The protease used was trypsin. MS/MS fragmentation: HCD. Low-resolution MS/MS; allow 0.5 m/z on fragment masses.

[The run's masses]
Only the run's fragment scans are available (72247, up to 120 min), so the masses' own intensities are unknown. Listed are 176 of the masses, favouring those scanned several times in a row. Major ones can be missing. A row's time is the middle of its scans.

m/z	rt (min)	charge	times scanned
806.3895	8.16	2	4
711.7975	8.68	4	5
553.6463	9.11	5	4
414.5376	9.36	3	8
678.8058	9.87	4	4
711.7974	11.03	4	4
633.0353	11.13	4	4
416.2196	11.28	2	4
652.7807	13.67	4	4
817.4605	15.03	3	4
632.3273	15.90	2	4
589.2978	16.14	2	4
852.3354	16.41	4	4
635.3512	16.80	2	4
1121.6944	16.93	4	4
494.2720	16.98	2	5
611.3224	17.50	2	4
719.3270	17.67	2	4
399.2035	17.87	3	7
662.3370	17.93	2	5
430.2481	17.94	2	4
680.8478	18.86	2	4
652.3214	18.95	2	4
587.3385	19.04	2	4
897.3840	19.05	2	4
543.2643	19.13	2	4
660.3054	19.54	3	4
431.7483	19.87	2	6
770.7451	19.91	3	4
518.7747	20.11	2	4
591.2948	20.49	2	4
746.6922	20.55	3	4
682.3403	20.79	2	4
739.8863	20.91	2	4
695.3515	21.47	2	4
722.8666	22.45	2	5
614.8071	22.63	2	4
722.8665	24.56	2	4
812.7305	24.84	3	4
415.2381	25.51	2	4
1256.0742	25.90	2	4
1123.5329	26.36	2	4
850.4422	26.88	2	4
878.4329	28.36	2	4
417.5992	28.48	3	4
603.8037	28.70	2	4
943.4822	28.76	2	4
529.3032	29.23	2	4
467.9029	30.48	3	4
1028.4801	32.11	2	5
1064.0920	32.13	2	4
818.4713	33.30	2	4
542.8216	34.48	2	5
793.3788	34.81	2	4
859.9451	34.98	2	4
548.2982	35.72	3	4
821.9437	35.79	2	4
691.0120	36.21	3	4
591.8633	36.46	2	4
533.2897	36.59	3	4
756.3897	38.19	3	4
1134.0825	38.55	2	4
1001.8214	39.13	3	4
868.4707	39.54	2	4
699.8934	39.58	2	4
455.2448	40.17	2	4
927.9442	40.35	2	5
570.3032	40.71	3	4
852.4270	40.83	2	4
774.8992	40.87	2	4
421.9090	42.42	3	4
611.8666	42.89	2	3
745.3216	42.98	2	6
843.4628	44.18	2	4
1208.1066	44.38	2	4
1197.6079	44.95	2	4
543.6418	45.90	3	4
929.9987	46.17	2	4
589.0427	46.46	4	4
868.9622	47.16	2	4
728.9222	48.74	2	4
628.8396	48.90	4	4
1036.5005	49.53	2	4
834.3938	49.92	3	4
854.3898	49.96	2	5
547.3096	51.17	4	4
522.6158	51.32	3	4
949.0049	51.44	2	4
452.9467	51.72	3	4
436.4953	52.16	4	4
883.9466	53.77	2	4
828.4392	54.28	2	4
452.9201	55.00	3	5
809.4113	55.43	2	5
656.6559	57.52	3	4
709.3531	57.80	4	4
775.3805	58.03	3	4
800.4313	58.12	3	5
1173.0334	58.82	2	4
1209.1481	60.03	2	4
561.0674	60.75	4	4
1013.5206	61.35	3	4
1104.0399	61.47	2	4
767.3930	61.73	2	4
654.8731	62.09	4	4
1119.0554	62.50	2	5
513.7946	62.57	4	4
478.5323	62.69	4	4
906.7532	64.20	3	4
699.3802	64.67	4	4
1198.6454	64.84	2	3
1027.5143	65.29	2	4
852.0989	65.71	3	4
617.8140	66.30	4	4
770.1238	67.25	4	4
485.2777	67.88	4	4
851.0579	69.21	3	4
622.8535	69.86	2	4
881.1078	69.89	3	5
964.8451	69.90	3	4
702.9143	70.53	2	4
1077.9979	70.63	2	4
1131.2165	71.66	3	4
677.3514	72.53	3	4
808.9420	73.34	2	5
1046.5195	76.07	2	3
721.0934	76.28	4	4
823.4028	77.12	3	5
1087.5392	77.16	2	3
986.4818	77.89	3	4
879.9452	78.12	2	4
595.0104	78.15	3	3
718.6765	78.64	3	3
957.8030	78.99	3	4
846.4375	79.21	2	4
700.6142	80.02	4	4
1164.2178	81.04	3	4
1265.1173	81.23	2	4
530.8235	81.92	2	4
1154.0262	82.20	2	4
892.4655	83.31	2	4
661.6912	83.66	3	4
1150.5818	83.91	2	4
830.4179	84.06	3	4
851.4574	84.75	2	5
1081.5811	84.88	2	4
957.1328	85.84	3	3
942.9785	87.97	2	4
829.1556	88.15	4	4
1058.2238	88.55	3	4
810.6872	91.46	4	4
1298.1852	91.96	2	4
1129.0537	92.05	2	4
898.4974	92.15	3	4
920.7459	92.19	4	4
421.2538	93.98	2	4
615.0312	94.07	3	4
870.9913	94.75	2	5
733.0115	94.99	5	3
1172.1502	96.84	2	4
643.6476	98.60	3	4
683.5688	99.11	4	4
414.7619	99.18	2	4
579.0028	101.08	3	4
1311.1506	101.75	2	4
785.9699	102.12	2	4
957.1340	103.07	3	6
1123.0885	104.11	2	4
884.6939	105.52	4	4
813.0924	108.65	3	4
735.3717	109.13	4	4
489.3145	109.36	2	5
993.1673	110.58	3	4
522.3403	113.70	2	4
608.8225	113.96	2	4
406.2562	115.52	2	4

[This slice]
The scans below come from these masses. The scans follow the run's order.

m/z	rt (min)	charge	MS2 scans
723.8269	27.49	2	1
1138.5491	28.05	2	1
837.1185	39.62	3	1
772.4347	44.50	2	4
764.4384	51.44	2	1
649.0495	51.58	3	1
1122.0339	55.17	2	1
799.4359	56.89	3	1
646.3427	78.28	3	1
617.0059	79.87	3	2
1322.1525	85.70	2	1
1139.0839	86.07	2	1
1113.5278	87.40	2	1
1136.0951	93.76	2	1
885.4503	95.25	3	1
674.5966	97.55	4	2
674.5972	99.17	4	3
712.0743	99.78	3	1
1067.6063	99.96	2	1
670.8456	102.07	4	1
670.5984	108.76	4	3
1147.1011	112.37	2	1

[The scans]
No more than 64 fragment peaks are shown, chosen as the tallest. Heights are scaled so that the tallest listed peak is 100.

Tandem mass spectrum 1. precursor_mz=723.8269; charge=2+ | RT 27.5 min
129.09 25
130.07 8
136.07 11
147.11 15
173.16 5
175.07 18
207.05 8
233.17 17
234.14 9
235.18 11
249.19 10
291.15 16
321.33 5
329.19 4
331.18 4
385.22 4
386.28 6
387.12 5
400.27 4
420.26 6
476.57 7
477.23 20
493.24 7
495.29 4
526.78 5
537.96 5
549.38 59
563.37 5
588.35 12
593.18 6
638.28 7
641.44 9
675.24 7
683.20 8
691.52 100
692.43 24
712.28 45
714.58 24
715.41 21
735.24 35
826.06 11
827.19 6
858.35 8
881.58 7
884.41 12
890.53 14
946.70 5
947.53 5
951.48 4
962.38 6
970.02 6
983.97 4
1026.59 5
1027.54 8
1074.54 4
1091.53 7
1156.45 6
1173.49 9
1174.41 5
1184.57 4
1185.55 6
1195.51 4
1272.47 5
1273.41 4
Proposed sequence: SFDGRGN[Deamidated]YSMGVR
Probability correct: 0.99
Ions assigned: 136.07 [immonium Y], 175.07 [y1], 207.05 [a2], 235.18 [b2], 331.18 [y3], 549.38 [y5], 563.37 [b5], 712.28 [y6], 735.24 [b7], 884.41 [y8], 1156.45 [b11-NH3], 1173.49 [b11], 1174.41 [b11 M+1], 1195.51 [y11-NH3], 1272.47 [b12], 1273.41 [b12 M+1]

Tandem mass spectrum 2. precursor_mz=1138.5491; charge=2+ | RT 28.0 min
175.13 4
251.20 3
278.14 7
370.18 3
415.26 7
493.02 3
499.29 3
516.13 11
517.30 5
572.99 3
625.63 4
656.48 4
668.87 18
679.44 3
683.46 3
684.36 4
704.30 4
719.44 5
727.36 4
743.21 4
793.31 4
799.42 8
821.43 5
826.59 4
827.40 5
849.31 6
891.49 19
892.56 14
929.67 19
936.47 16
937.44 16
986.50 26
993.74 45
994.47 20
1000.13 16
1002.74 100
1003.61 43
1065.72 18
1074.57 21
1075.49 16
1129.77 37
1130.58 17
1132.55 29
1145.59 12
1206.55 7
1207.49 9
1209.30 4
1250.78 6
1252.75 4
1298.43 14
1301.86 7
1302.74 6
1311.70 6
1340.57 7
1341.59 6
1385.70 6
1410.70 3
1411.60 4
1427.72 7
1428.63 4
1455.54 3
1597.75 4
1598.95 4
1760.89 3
Proposed sequence: RQTLGQHDFSAGEGLYTHMK
Probability correct: 0.99
Ions assigned: 278.14 [y2], 415.26 [y3], 516.13 [y4], 517.30 [y4 M+1], 656.48 [a6], 679.44 [y5], 684.36 [b6], 793.31 [a7], 821.43 [b7], 849.31 [y7], 936.47 [b8], 1000.13 [b18(2+)], 1065.72 [b19(2+) or b9-H2O], 1129.77 [prec-H2O(2+)], 1298.43 [b12], 1340.57 [y12], 1341.59 [y12 M+1], 1410.70 [b13-NH3], 1427.72 [b13], 1428.63 [b13 M+1], 1455.54 [y13], 1597.75 [b15], 1760.89 [b16]

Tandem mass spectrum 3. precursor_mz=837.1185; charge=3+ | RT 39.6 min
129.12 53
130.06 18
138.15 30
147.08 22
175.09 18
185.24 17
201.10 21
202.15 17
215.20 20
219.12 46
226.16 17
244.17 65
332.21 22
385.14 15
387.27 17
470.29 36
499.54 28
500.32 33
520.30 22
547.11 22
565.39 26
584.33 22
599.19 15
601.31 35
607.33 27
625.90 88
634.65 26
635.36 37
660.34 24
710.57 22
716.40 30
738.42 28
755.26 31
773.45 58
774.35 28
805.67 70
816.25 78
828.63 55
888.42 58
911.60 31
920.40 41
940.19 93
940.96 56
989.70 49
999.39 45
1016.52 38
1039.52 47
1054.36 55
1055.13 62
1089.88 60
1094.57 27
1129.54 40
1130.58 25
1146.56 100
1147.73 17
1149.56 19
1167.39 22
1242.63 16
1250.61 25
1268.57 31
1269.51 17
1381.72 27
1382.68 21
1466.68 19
Proposed sequence: AM[Oxidation]LAEVGLVGKAPGRYNLHLGGNR
Probability correct: 0.90
Ions assigned: 175.09 [y1], 201.10 [b2-H2O], 219.12 [b2], 332.21 [b3], 385.14 [b4-H2O or y4-H2O], 635.36 [y6-H2O], 660.34 [y19(3+) or a7], 805.67 [y15(2+)], 911.60 [y17(2+)], 940.19 [y18(2+)], 989.70 [y19(2+)], 1054.36 [y20(2+) or b20(2+)], 1089.88 [y21(2+)], 1146.56 [y22(2+)], 1466.68 [b15]

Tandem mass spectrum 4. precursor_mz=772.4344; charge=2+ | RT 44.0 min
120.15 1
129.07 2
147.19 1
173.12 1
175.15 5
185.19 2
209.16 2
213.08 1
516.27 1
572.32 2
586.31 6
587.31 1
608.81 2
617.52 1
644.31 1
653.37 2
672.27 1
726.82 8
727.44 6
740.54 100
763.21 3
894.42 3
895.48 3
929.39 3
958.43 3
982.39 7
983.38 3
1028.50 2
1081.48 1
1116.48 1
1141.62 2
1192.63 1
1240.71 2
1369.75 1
Proposed sequence: M[Oxidation]RVLVVEDNALLR
Probability correct: 0.90
Ions assigned: 175.15 [y1], 516.27 [b4], 586.31 [y5], 929.39 [y8], 958.43 [b8], 1028.50 [y9], 1141.62 [y10], 1240.71 [y11], 1369.75 [b12]

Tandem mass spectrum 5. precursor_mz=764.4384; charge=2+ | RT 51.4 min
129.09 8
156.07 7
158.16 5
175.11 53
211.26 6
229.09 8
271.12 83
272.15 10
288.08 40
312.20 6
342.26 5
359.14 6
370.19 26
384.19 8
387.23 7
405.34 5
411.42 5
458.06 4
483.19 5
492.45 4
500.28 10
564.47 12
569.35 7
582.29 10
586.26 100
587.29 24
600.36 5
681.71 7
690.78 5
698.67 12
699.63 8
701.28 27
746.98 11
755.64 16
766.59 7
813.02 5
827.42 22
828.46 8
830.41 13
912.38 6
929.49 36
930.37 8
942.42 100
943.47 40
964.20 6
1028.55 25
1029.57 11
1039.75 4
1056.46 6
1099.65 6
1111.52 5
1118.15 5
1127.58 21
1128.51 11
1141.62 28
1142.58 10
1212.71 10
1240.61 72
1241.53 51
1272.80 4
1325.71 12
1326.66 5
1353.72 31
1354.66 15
Compared with scan 4, the neutral mass is about 15.99 Da lighter. Shared peaks include that scan's y1, y5, y8, y9 and y10. Shifted by that mass: scan 4's b4 to 500.28, b8 to 942.42, b12 to 1353.72.
Proposed sequence: MRVLVVEDNALLR
Probability correct: 0.99
Ions assigned: 158.16 [y1-NH3], 175.11 [y1], 271.12 [b2-NH3], 288.08 [b2 or y2], 342.26 [y6-H2O(2+)], 359.14 [a3], 370.19 [b3-NH3], 384.19 [y3-NH3], 387.23 [b3], 483.19 [b4-NH3], 500.28 [b4], 564.47 [b10(2+)], 569.35 [y5-NH3], 582.29 [b5-NH3], 586.26 [y5], 587.29 [y5 M+1], 701.28 [y6], 755.64 [prec-H2O(2+)], 827.42 [b7], 828.46 [b7 M+1], 830.41 [y7], 912.38 [y8-NH3], 929.49 [y8], 930.37 [y8 M+1], 942.42 [b8], 943.47 [b8 M+1], 1028.55 [y9], 1029.57 [y9 M+1], 1056.46 [b9], 1127.58 [b10], 1128.51 [b10 M+1], 1141.62 [y10], 1142.58 [y10 M+1], 1240.61 [y11 or b11], 1325.71 [a12], 1353.72 [b12], 1354.66 [b12 M+1]

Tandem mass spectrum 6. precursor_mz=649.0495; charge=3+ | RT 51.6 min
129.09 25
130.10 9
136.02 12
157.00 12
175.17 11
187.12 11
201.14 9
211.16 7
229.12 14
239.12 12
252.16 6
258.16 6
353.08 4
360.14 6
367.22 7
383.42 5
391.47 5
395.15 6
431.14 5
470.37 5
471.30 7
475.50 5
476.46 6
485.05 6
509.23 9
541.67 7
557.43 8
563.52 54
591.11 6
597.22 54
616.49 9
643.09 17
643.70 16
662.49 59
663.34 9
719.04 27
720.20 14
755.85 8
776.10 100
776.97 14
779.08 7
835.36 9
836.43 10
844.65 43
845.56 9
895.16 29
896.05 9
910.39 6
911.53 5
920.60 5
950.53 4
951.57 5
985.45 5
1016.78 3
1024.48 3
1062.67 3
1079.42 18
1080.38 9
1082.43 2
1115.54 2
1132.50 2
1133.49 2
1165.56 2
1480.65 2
Proposed sequence: GVTHNIPLLREVIINTR
Probability correct: 0.99
Ions assigned: 129.09 [a2], 157.00 [b2], 175.17 [y1], 252.16 [y4(2+)], 360.14 [b7(2+)], 367.22 [a4], 395.15 [b4], 509.23 [b5], 563.52 [y14(3+)], 597.22 [y15(3+)], 616.49 [y5], 643.09 [prec-H2O(3+)], 662.49 [y11(2+)], 719.04 [y12(2+)], 776.10 [y13(2+)], 835.36 [b15(2+) or y14-H2O(2+)], 844.65 [y7 or y14(2+)], 895.16 [y15(2+)]

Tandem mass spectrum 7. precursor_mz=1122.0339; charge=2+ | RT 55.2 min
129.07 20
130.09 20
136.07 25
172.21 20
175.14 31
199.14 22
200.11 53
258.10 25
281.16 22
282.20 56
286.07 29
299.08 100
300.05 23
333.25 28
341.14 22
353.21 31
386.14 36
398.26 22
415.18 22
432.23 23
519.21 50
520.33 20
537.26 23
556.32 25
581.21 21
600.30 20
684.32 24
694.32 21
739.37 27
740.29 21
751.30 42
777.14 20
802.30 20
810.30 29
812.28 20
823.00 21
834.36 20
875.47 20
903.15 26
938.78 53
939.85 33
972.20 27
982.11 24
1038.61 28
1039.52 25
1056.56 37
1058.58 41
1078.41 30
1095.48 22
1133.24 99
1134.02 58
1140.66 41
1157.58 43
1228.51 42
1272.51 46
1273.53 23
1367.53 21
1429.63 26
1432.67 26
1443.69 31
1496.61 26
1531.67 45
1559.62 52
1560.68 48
Proposed sequence: QAVVSAQSSLDAM[Oxidation]EAGYSVGTR
Probability correct: 0.99
Ions assigned: 136.07 [immonium Y], 172.21 [a2], 175.14 [y1], 200.11 [b2], 258.10 [y2-H2O], 281.16 [b3-H2O], 282.20 [b3-NH3], 299.08 [b3], 333.25 [y3], 398.26 [b4], 415.18 [y4-NH3], 432.23 [y4], 519.21 [y5], 520.33 [y5 M+1], 556.32 [b6], 684.32 [b7], 739.37 [y7], 810.30 [y8], 1157.58 [y11 or b12], 1272.51 [y12], 1273.53 [y12 M+1], 1367.53 [y13-H2O], 1559.62 [y15], 1560.68 [y15 M+1]

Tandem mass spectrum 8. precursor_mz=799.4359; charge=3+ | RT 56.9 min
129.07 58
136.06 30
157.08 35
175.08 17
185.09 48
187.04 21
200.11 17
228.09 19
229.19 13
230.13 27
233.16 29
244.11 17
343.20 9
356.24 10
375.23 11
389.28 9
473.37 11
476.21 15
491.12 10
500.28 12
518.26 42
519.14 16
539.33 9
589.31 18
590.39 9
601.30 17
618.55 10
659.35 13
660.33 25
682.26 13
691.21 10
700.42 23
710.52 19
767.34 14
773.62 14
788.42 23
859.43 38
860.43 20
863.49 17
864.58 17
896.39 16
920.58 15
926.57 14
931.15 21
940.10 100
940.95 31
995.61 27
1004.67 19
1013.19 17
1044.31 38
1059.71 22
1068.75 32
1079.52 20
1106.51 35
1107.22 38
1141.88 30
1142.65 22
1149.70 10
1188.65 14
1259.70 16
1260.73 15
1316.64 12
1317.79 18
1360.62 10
Proposed sequence: LFKEPGVQHTAETVAQALTISR
Probability correct: 0.99
Ions assigned: 157.08 [y1-H2O], 175.08 [y1], 233.16 [a2], 244.11 [y2-H2O or b2-NH3], 375.23 [y3], 389.28 [b3], 476.21 [y4], 500.28 [b4-H2O], 518.26 [b4], 519.14 [b4 M+1], 589.31 [y5], 590.39 [y5 M+1], 660.33 [y6], 788.42 [y7], 859.43 [y8], 860.43 [y8 M+1], 931.15 [y18-H2O(2+)], 940.10 [y18(2+)], 995.61 [y19-H2O(2+)], 1004.67 [y19(2+)], 1068.75 [y20(2+)], 1141.88 [y21(2+)], 1188.65 [y11], 1259.70 [y12], 1260.73 [y12 M+1], 1360.62 [y13]

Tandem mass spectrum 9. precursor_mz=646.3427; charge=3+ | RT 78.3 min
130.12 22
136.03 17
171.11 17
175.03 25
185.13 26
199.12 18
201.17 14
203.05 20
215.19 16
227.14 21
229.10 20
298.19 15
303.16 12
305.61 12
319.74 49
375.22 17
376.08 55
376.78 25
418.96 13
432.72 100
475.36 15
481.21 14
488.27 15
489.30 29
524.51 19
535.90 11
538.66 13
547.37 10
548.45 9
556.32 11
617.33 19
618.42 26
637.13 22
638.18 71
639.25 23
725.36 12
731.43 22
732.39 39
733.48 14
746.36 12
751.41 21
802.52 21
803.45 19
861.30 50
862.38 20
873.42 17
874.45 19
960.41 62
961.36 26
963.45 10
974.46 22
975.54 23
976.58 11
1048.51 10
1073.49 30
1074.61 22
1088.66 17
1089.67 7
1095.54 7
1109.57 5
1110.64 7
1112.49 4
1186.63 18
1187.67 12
Proposed sequence: [Carbamyl]-MQTPHILIVEDELVTR
Probability correct: 0.85
Ions assigned: 175.03 [y1], 303.16 [b2], 319.74 [b5(2+)], 375.22 [y3], 376.08 [a3], 432.72 [b7(2+)], 488.27 [y4], 489.30 [b8(2+)], 538.66 [b9(2+)], 617.33 [y5], 638.18 [b5], 639.25 [b5 M+1], 725.36 [b12(2+)], 732.39 [y6], 733.48 [y6 M+1], 751.41 [b6], 861.30 [y7], 862.38 [y7 M+1], 960.41 [y8], 961.36 [y8 M+1], 1073.49 [y9], 1074.61 [y9 M+1], 1186.63 [y10], 1187.67 [y10 M+1]

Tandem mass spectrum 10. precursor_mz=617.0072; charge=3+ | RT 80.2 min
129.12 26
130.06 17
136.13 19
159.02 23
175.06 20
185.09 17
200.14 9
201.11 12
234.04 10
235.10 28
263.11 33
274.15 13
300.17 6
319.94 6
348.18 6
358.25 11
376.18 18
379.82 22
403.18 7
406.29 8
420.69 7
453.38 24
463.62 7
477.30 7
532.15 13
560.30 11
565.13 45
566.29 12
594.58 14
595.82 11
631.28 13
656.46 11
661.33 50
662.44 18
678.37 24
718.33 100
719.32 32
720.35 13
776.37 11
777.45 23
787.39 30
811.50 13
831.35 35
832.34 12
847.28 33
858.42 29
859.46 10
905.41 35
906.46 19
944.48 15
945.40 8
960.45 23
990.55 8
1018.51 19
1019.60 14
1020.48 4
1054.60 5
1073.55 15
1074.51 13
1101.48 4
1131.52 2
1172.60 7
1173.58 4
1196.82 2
Proposed sequence: LRIMFPM[Oxidation]IISVEEVR
Probability correct: 0.98
Ions assigned: 175.06 [y1], 274.15 [y2], 379.82 [b6(2+)], 403.18 [y3], 453.38 [b7(2+)], 463.62 [y8-H2O(2+)], 532.15 [y4], 631.28 [y5], 661.33 [b5], 662.44 [b5 M+1], 718.33 [y6], 719.32 [y6 M+1], 831.35 [y7], 832.34 [y7 M+1], 905.41 [b7], 906.46 [b7 M+1], 944.48 [y8], 945.40 [y8 M+1], 990.55 [a8], 1018.51 [b8], 1019.60 [b8 M+1], 1073.55 [y9-H2O], 1131.52 [b9]

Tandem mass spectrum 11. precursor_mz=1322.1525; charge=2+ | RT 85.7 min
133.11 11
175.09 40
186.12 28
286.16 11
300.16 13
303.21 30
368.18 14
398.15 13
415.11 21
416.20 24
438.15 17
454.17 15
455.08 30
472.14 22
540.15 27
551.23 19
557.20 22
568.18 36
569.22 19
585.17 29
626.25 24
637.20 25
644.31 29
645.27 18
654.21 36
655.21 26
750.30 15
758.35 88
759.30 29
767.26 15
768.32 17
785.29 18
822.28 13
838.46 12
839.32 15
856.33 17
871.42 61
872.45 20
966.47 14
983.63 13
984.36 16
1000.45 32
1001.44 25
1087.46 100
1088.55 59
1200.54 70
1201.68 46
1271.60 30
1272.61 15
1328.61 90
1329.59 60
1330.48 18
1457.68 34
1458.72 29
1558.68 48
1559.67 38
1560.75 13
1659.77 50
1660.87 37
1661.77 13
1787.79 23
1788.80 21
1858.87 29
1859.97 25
Proposed sequence: unidentified

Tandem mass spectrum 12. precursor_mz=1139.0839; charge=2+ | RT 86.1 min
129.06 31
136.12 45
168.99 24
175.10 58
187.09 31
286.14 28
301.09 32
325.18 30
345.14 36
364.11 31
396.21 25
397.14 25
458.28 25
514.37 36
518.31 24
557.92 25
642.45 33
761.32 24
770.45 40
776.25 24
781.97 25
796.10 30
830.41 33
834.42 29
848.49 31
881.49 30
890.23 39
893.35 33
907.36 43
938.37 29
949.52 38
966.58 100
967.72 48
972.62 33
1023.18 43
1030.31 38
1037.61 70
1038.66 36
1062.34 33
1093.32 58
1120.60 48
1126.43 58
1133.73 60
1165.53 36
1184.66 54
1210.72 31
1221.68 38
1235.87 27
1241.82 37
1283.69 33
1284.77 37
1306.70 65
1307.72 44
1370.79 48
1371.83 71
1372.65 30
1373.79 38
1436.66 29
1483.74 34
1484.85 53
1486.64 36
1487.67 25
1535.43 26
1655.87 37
Proposed sequence: M[Oxidation]TDSNTQLSVM[Oxidation]APVGAALLGLR
Probability correct: 0.99
Ions assigned: 175.10 [y1], 345.14 [y3], 364.11 [b3], 458.28 [y4], 642.45 [y6], 770.45 [y8], 776.25 [b7-H2O], 907.36 [b8], 966.58 [y10], 967.72 [y10 M+1], 1037.61 [y11], 1038.66 [y11 M+1], 1093.32 [b10], 1184.66 [y12], 1283.69 [y13], 1370.79 [y14], 1483.74 [y15]

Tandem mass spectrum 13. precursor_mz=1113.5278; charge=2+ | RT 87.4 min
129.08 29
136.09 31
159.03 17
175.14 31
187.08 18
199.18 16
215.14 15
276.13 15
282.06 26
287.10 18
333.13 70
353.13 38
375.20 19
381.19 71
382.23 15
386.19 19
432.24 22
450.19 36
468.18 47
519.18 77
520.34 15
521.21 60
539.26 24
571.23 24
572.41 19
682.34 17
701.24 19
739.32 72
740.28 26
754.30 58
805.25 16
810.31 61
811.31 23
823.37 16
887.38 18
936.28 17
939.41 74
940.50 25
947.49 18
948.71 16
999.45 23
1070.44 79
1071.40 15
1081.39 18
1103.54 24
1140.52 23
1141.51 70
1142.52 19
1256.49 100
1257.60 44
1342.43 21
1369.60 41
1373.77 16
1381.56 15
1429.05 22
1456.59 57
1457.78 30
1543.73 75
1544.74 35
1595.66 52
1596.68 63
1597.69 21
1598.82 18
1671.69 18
Relative to scan 7, this peptide measures about 17.01 Da lighter. Shared peaks include that scan's y1, y3, y4, y5, y7 and y8. Moved by the same mass: scan 7's b3 to 282.06, b4 to 381.19, b6 to 539.26.
Proposed sequence: [Gln->pyro-Glu]-QAVVSAQSSLDAM[Oxidation]EAGYSVGTR
Probability correct: 0.90
Ions assigned: 136.09 [immonium Y], 175.14 [y1], 276.13 [y2], 282.06 [b3], 333.13 [y3], 353.13 [a4], 381.19 [b4], 382.23 [b4 M+1], 432.24 [y4], 450.19 [b5-H2O], 468.18 [b5], 519.18 [y5], 520.34 [y5 M+1], 521.21 [b6-H2O], 539.26 [b6], 682.34 [y6], 739.32 [y7], 740.28 [y7 M+1], 754.30 [b8], 810.31 [y8], 811.31 [y8 M+1], 823.37 [b9-H2O], 936.28 [b10-H2O], 939.41 [y9], 940.50 [y9 M+1], 1140.52 [b12]

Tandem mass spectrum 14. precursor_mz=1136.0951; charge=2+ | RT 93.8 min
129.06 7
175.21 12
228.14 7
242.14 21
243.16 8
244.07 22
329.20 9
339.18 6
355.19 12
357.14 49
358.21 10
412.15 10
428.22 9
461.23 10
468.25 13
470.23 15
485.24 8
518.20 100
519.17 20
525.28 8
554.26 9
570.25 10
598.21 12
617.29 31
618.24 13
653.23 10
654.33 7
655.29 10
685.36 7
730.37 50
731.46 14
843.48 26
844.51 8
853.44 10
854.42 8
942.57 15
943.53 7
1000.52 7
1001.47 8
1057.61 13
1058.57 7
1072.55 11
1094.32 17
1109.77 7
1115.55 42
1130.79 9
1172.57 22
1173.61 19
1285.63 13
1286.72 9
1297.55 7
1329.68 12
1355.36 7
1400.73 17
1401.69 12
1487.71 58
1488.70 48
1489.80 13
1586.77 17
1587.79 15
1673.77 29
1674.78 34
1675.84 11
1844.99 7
Proposed sequence: LQDAGLSVSDIDDVILVGGQTR
Probability correct: 0.99
Ions assigned: 175.21 [y1], 242.14 [b2], 329.20 [a3], 339.18 [b3-H2O], 357.14 [b3], 358.21 [b3 M+1], 428.22 [b4], 461.23 [y4], 468.25 [b5-NH3], 485.24 [b5], 518.20 [y5], 519.17 [y5 M+1], 570.25 [a6], 598.21 [b6], 617.29 [y6], 618.24 [y6 M+1], 685.36 [b7], 730.37 [y7], 731.46 [y7 M+1], 843.48 [y8], 844.51 [y8 M+1], 853.44 [b9-H2O], 942.57 [y9], 943.53 [y9 M+1], 1057.61 [y10], 1058.57 [y10 M+1], 1172.57 [y11], 1173.61 [y11 M+1], 1285.63 [y12], 1286.72 [y12 M+1], 1329.68 [b13], 1400.73 [y13], 1401.69 [y13 M+1], 1487.71 [y14], 1488.70 [y14 M+1], 1586.77 [y15], 1587.79 [y15 M+1], 1673.77 [y16], 1674.78 [y16 M+1]

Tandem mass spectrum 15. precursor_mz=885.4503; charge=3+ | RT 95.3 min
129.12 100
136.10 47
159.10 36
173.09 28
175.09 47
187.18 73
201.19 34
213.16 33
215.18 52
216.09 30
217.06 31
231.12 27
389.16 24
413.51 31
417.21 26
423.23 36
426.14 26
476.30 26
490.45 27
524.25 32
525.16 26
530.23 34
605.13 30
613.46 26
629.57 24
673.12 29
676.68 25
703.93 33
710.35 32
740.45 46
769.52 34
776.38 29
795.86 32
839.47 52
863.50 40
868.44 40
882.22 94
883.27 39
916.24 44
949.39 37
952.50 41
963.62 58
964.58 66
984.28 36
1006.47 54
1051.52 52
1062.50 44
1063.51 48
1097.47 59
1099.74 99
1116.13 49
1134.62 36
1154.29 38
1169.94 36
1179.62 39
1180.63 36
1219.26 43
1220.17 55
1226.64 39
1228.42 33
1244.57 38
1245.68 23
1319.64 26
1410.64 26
Proposed sequence: KFFPGYVLVQMVM[Oxidation]NDASWHLVR picked at isotope +1
Probability correct: 0.75
Other candidates: KFFPGYVLVQ[Deamidated]MVM[Oxidation]NDASWHLVR, probability 0.10
Ions assigned under the best match: 136.10 [immonium Y], 159.10 [immonium W], 175.09 [y1], 423.23 [b3], 524.25 [y4], 710.35 [y5], 740.45 [b6], 839.47 [b7], 868.44 [y7], 952.50 [b8], 1051.52 [b9], 1097.47 [y9], 1116.13 [y19(2+)], 1179.62 [b10], 1180.63 [b10 M+1], 1244.57 [y10], 1245.68 [y10 M+1]

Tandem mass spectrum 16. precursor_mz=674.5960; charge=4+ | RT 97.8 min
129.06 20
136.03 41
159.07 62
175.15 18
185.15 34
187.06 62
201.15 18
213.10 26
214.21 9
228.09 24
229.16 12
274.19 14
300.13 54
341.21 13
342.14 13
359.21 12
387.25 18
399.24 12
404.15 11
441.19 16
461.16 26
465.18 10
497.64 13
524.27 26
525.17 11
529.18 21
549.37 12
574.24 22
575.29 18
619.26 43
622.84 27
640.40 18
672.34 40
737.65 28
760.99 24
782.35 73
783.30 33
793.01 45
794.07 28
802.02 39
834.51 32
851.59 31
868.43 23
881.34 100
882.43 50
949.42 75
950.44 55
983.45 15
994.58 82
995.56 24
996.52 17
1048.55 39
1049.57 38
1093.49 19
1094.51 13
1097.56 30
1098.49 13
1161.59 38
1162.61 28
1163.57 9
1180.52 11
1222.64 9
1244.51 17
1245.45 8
Proposed sequence: K[Acetyl]FFPGYVLVQMVM[Oxidation]NDASWHLVR
Probability correct: 0.30
Other candidates: [Acetyl]-KFFPGYVLVQMVM[Oxidation]NDASWHLVR, probability 0.30
Ions assigned under the best match: 136.03 [immonium Y], 159.07 [immonium W], 175.15 [y1], 274.19 [y2], 300.13 [b2-H2O], 387.25 [y3], 399.24 [y6(2+)], 441.19 [b7(2+)], 465.18 [b3], 524.27 [y4], 525.17 [y4 M+1], 549.37 [y9(2+)], 619.26 [b5], 622.84 [y10(2+)], 672.34 [y11(2+)], 782.35 [b6], 783.30 [b6 M+1], 802.02 [y13(2+)], 851.59 [y14(2+)], 868.43 [y7], 881.34 [b7], 882.43 [b7 M+1], 983.45 [y8], 994.58 [b8], 995.56 [b8 M+1], 1093.49 [b9], 1094.51 [b9 M+1], 1097.56 [y9], 1098.49 [y9 M+1], 1180.52 [y20-H2O(2+)], 1244.51 [y10], 1245.45 [y10 M+1]

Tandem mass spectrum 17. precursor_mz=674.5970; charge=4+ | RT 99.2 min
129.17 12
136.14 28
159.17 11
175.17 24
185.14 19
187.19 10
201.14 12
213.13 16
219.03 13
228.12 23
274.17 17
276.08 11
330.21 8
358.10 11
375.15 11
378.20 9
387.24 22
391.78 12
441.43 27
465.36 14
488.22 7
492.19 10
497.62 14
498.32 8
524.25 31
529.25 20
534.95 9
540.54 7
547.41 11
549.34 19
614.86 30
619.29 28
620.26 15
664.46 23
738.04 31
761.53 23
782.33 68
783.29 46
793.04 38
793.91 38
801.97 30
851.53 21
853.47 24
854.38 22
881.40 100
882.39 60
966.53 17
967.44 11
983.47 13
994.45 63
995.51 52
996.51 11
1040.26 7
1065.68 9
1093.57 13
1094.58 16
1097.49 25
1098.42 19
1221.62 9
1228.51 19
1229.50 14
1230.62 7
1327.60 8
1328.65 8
Proposed sequence: no confident match

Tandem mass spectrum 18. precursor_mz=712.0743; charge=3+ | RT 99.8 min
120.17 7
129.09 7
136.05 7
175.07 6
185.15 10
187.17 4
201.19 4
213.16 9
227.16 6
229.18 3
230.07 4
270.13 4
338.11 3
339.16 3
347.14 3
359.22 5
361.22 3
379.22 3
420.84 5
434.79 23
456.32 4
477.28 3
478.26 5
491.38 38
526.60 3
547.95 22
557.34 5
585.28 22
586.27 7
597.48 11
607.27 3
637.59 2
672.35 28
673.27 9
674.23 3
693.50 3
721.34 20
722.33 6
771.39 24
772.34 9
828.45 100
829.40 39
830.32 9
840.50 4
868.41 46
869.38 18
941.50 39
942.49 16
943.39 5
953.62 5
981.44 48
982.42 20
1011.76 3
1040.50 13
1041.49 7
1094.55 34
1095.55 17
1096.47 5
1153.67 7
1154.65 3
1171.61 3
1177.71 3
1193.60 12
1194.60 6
Proposed sequence: HQIVENFLLVLGVSPEIAR
Probability correct: 0.99
Ions assigned: 120.17 [immonium F], 175.07 [y1], 229.18 [y2-NH3], 359.22 [y3], 379.22 [b3], 434.79 [b7(2+)], 478.26 [b4], 491.38 [b8(2+)], 547.95 [b9(2+)], 585.28 [y5], 586.27 [y5 M+1], 597.48 [b10(2+)], 607.27 [b5], 672.35 [y6], 673.27 [y6 M+1], 721.34 [b6], 722.33 [b6 M+1], 771.39 [y7], 772.34 [y7 M+1], 828.45 [y8], 829.40 [y8 M+1], 868.41 [b7], 869.38 [b7 M+1], 941.50 [y9], 942.49 [y9 M+1], 981.44 [b8], 982.42 [b8 M+1], 1040.50 [y10], 1041.49 [y10 M+1], 1094.55 [b9], 1095.55 [b9 M+1], 1153.67 [y11], 1154.65 [y11 M+1], 1193.60 [b10], 1194.60 [b10 M+1]

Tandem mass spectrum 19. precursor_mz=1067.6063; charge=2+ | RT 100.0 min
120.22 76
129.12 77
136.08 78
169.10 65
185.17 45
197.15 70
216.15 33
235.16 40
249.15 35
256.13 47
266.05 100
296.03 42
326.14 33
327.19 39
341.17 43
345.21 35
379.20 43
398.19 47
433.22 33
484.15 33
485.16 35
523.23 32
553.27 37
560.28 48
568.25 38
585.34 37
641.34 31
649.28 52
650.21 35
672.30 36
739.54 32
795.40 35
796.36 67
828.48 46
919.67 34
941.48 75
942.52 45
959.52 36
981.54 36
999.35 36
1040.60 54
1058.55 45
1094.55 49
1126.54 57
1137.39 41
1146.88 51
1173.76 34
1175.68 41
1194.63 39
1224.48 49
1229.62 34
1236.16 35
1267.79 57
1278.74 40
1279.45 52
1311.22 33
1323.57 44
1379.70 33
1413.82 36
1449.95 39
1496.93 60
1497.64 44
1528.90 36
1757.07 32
Same neutral mass as scan 18, at another charge and at about the same time. The peaks in common include that scan's b3, b8, b9, y5, y6, y8, y9 and y10.
Proposed sequence: HQIVENFLLVLGVSPEIAR
Probability correct: 0.99
Ions assigned: 120.22 [immonium F], 266.05 [b2], 341.17 [y3-H2O], 379.20 [b3], 585.34 [y5], 672.30 [y6], 828.48 [y8], 941.48 [y9], 942.52 [y9 M+1], 981.54 [b8], 1040.60 [y10], 1058.55 [prec-H2O(2+)], 1094.55 [b9], 1413.82 [y13]

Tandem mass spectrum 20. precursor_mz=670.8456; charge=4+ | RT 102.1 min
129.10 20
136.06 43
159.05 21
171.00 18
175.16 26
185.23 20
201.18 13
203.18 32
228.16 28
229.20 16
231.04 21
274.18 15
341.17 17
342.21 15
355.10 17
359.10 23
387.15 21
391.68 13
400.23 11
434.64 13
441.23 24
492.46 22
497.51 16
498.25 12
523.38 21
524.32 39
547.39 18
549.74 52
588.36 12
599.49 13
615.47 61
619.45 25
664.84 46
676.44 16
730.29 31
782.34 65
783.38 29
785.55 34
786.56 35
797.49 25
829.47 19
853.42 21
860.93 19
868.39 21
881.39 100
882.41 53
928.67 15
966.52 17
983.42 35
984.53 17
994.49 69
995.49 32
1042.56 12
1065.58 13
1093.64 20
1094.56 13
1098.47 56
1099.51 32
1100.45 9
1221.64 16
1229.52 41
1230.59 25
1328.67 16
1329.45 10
Proposed sequence: [Carbamyl]-KFFPGYVLVQMVMNDASWHLVR
Probability correct: 0.15
Other candidates: K[Carbamyl]FFPGYVLVQMVMNDASWHLVR, probability 0.15
Ions assigned under the best match: 136.06 [immonium Y], 159.05 [immonium W], 175.16 [y1], 274.18 [y2], 387.15 [y3], 492.46 [y8(2+)], 498.25 [b8(2+)], 524.32 [y4], 549.74 [y9(2+)], 730.29 [y12(2+)], 797.49 [y6], 868.39 [y7], 966.52 [y8-NH3], 983.42 [y8], 984.53 [y8 M+1]

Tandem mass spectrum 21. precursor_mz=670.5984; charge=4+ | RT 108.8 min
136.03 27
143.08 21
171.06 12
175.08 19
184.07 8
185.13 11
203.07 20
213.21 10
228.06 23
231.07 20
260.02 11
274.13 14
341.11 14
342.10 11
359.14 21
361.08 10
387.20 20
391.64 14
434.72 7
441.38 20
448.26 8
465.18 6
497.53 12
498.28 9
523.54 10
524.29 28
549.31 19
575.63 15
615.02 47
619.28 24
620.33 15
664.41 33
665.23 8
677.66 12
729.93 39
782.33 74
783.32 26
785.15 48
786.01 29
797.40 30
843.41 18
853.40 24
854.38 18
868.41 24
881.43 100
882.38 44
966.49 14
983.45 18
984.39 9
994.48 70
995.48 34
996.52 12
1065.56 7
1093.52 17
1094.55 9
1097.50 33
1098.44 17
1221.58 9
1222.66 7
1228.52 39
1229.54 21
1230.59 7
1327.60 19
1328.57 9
Proposed sequence: [Acetyl]-KFFPGYVLVQMVMNDASWHLVR
Probability correct: 0.65
Other candidates: K[Acetyl]FFPGYVLVQMVMNDASWHLVR, probability 0.20
Ions assigned under the best match: 136.03 [immonium Y], 143.08 [a1], 171.06 [b1], 175.08 [y1], 274.13 [y2], 387.20 [y3], 391.64 [b6(2+)], 434.72 [y7(2+)], 441.38 [b7(2+)], 448.26 [b3-NH3], 465.18 [b3], 524.29 [y4], 549.31 [y9(2+)], 615.02 [y10(2+)], 619.28 [b5], 664.41 [y11(2+)], 729.93 [y12(2+)], 782.33 [b6], 783.32 [b6 M+1], 797.40 [y6], 843.41 [y14(2+)], 853.40 [a7], 868.41 [y7], 881.43 [b7], 882.38 [b7 M+1], 966.49 [a8 or y8-NH3], 983.45 [y8], 984.39 [y8 M+1], 994.48 [b8], 995.48 [b8 M+1], 1065.56 [a9], 1093.52 [b9], 1094.55 [b9 M+1], 1097.50 [y9], 1098.44 [y9 M+1], 1221.58 [b10], 1222.66 [b10 M+1], 1228.52 [y10], 1229.54 [y10 M+1], 1327.60 [y11], 1328.57 [y11 M+1]

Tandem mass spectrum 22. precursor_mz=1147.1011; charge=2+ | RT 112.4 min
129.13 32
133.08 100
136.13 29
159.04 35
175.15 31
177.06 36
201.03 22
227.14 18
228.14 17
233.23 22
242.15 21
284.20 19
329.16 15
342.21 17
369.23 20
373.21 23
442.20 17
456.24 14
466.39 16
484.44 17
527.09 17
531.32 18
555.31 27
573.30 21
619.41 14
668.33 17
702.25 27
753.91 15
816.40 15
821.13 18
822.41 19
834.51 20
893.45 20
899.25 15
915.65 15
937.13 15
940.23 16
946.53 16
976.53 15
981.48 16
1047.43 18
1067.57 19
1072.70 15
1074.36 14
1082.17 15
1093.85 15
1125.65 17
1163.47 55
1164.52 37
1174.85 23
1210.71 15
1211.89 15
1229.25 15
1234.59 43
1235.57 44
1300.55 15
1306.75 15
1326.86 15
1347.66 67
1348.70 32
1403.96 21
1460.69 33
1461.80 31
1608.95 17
Proposed sequence: ISWADLFILAGNVALENSGFR
Probability correct: 0.99
Ions assigned: 159.04 [immonium W], 175.15 [y1], 201.03 [b2], 369.23 [b3-H2O], 466.39 [y4], 555.31 [b5-H2O], 573.30 [b5], 668.33 [b6-H2O], 822.41 [y7], 893.45 [y8], 946.53 [b8], 1163.47 [y11], 1164.52 [y11 M+1], 1234.59 [y12], 1347.66 [y13], 1348.70 [y13 M+1], 1460.69 [y14], 1461.80 [y14 M+1]

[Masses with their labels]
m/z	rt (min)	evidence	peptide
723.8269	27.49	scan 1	SFDGRGN[Deamidated]YSMGVR
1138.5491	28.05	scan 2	RQTLGQHDFSAGEGLYTHMK
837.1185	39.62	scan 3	AM[Oxidation]LAEVGLVGKAPGRYNLHLGGNR
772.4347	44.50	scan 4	M[Oxidation]RVLVVEDNALLR
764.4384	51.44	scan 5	MRVLVVEDNALLR
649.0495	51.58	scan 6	GVTHNIPLLREVIINTR
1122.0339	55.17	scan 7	QAVVSAQSSLDAM[Oxidation]EAGYSVGTR
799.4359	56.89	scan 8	LFKEPGVQHTAETVAQALTISR
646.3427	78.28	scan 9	[Carbamyl]-MQTPHILIVEDELVTR
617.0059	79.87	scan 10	LRIMFPM[Oxidation]IISVEEVR
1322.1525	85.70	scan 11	not assigned
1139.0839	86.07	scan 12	M[Oxidation]TDSNTQLSVM[Oxidation]APVGAALLGLR
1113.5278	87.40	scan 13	[Gln->pyro-Glu]-QAVVSAQSSLDAM[Oxidation]EAGYSVGTR
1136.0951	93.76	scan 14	LQDAGLSVSDIDDVILVGGQTR
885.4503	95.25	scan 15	KFFPGYVLVQMVM[Oxidation]NDASWHLVR picked at isotope +1 (uncertain)
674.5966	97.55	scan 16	K[Acetyl]FFPGYVLVQMVM[Oxidation]NDASWHLVR (only a guess)
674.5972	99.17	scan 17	not assigned
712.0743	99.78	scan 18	HQIVENFLLVLGVSPEIAR
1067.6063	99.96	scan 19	HQIVENFLLVLGVSPEIAR
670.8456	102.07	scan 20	[Carbamyl]-KFFPGYVLVQMVMNDASWHLVR (only a guess)
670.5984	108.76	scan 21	[Acetyl]-KFFPGYVLVQMVMNDASWHLVR (site uncertain)
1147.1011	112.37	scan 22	ISWADLFILAGNVALENSGFR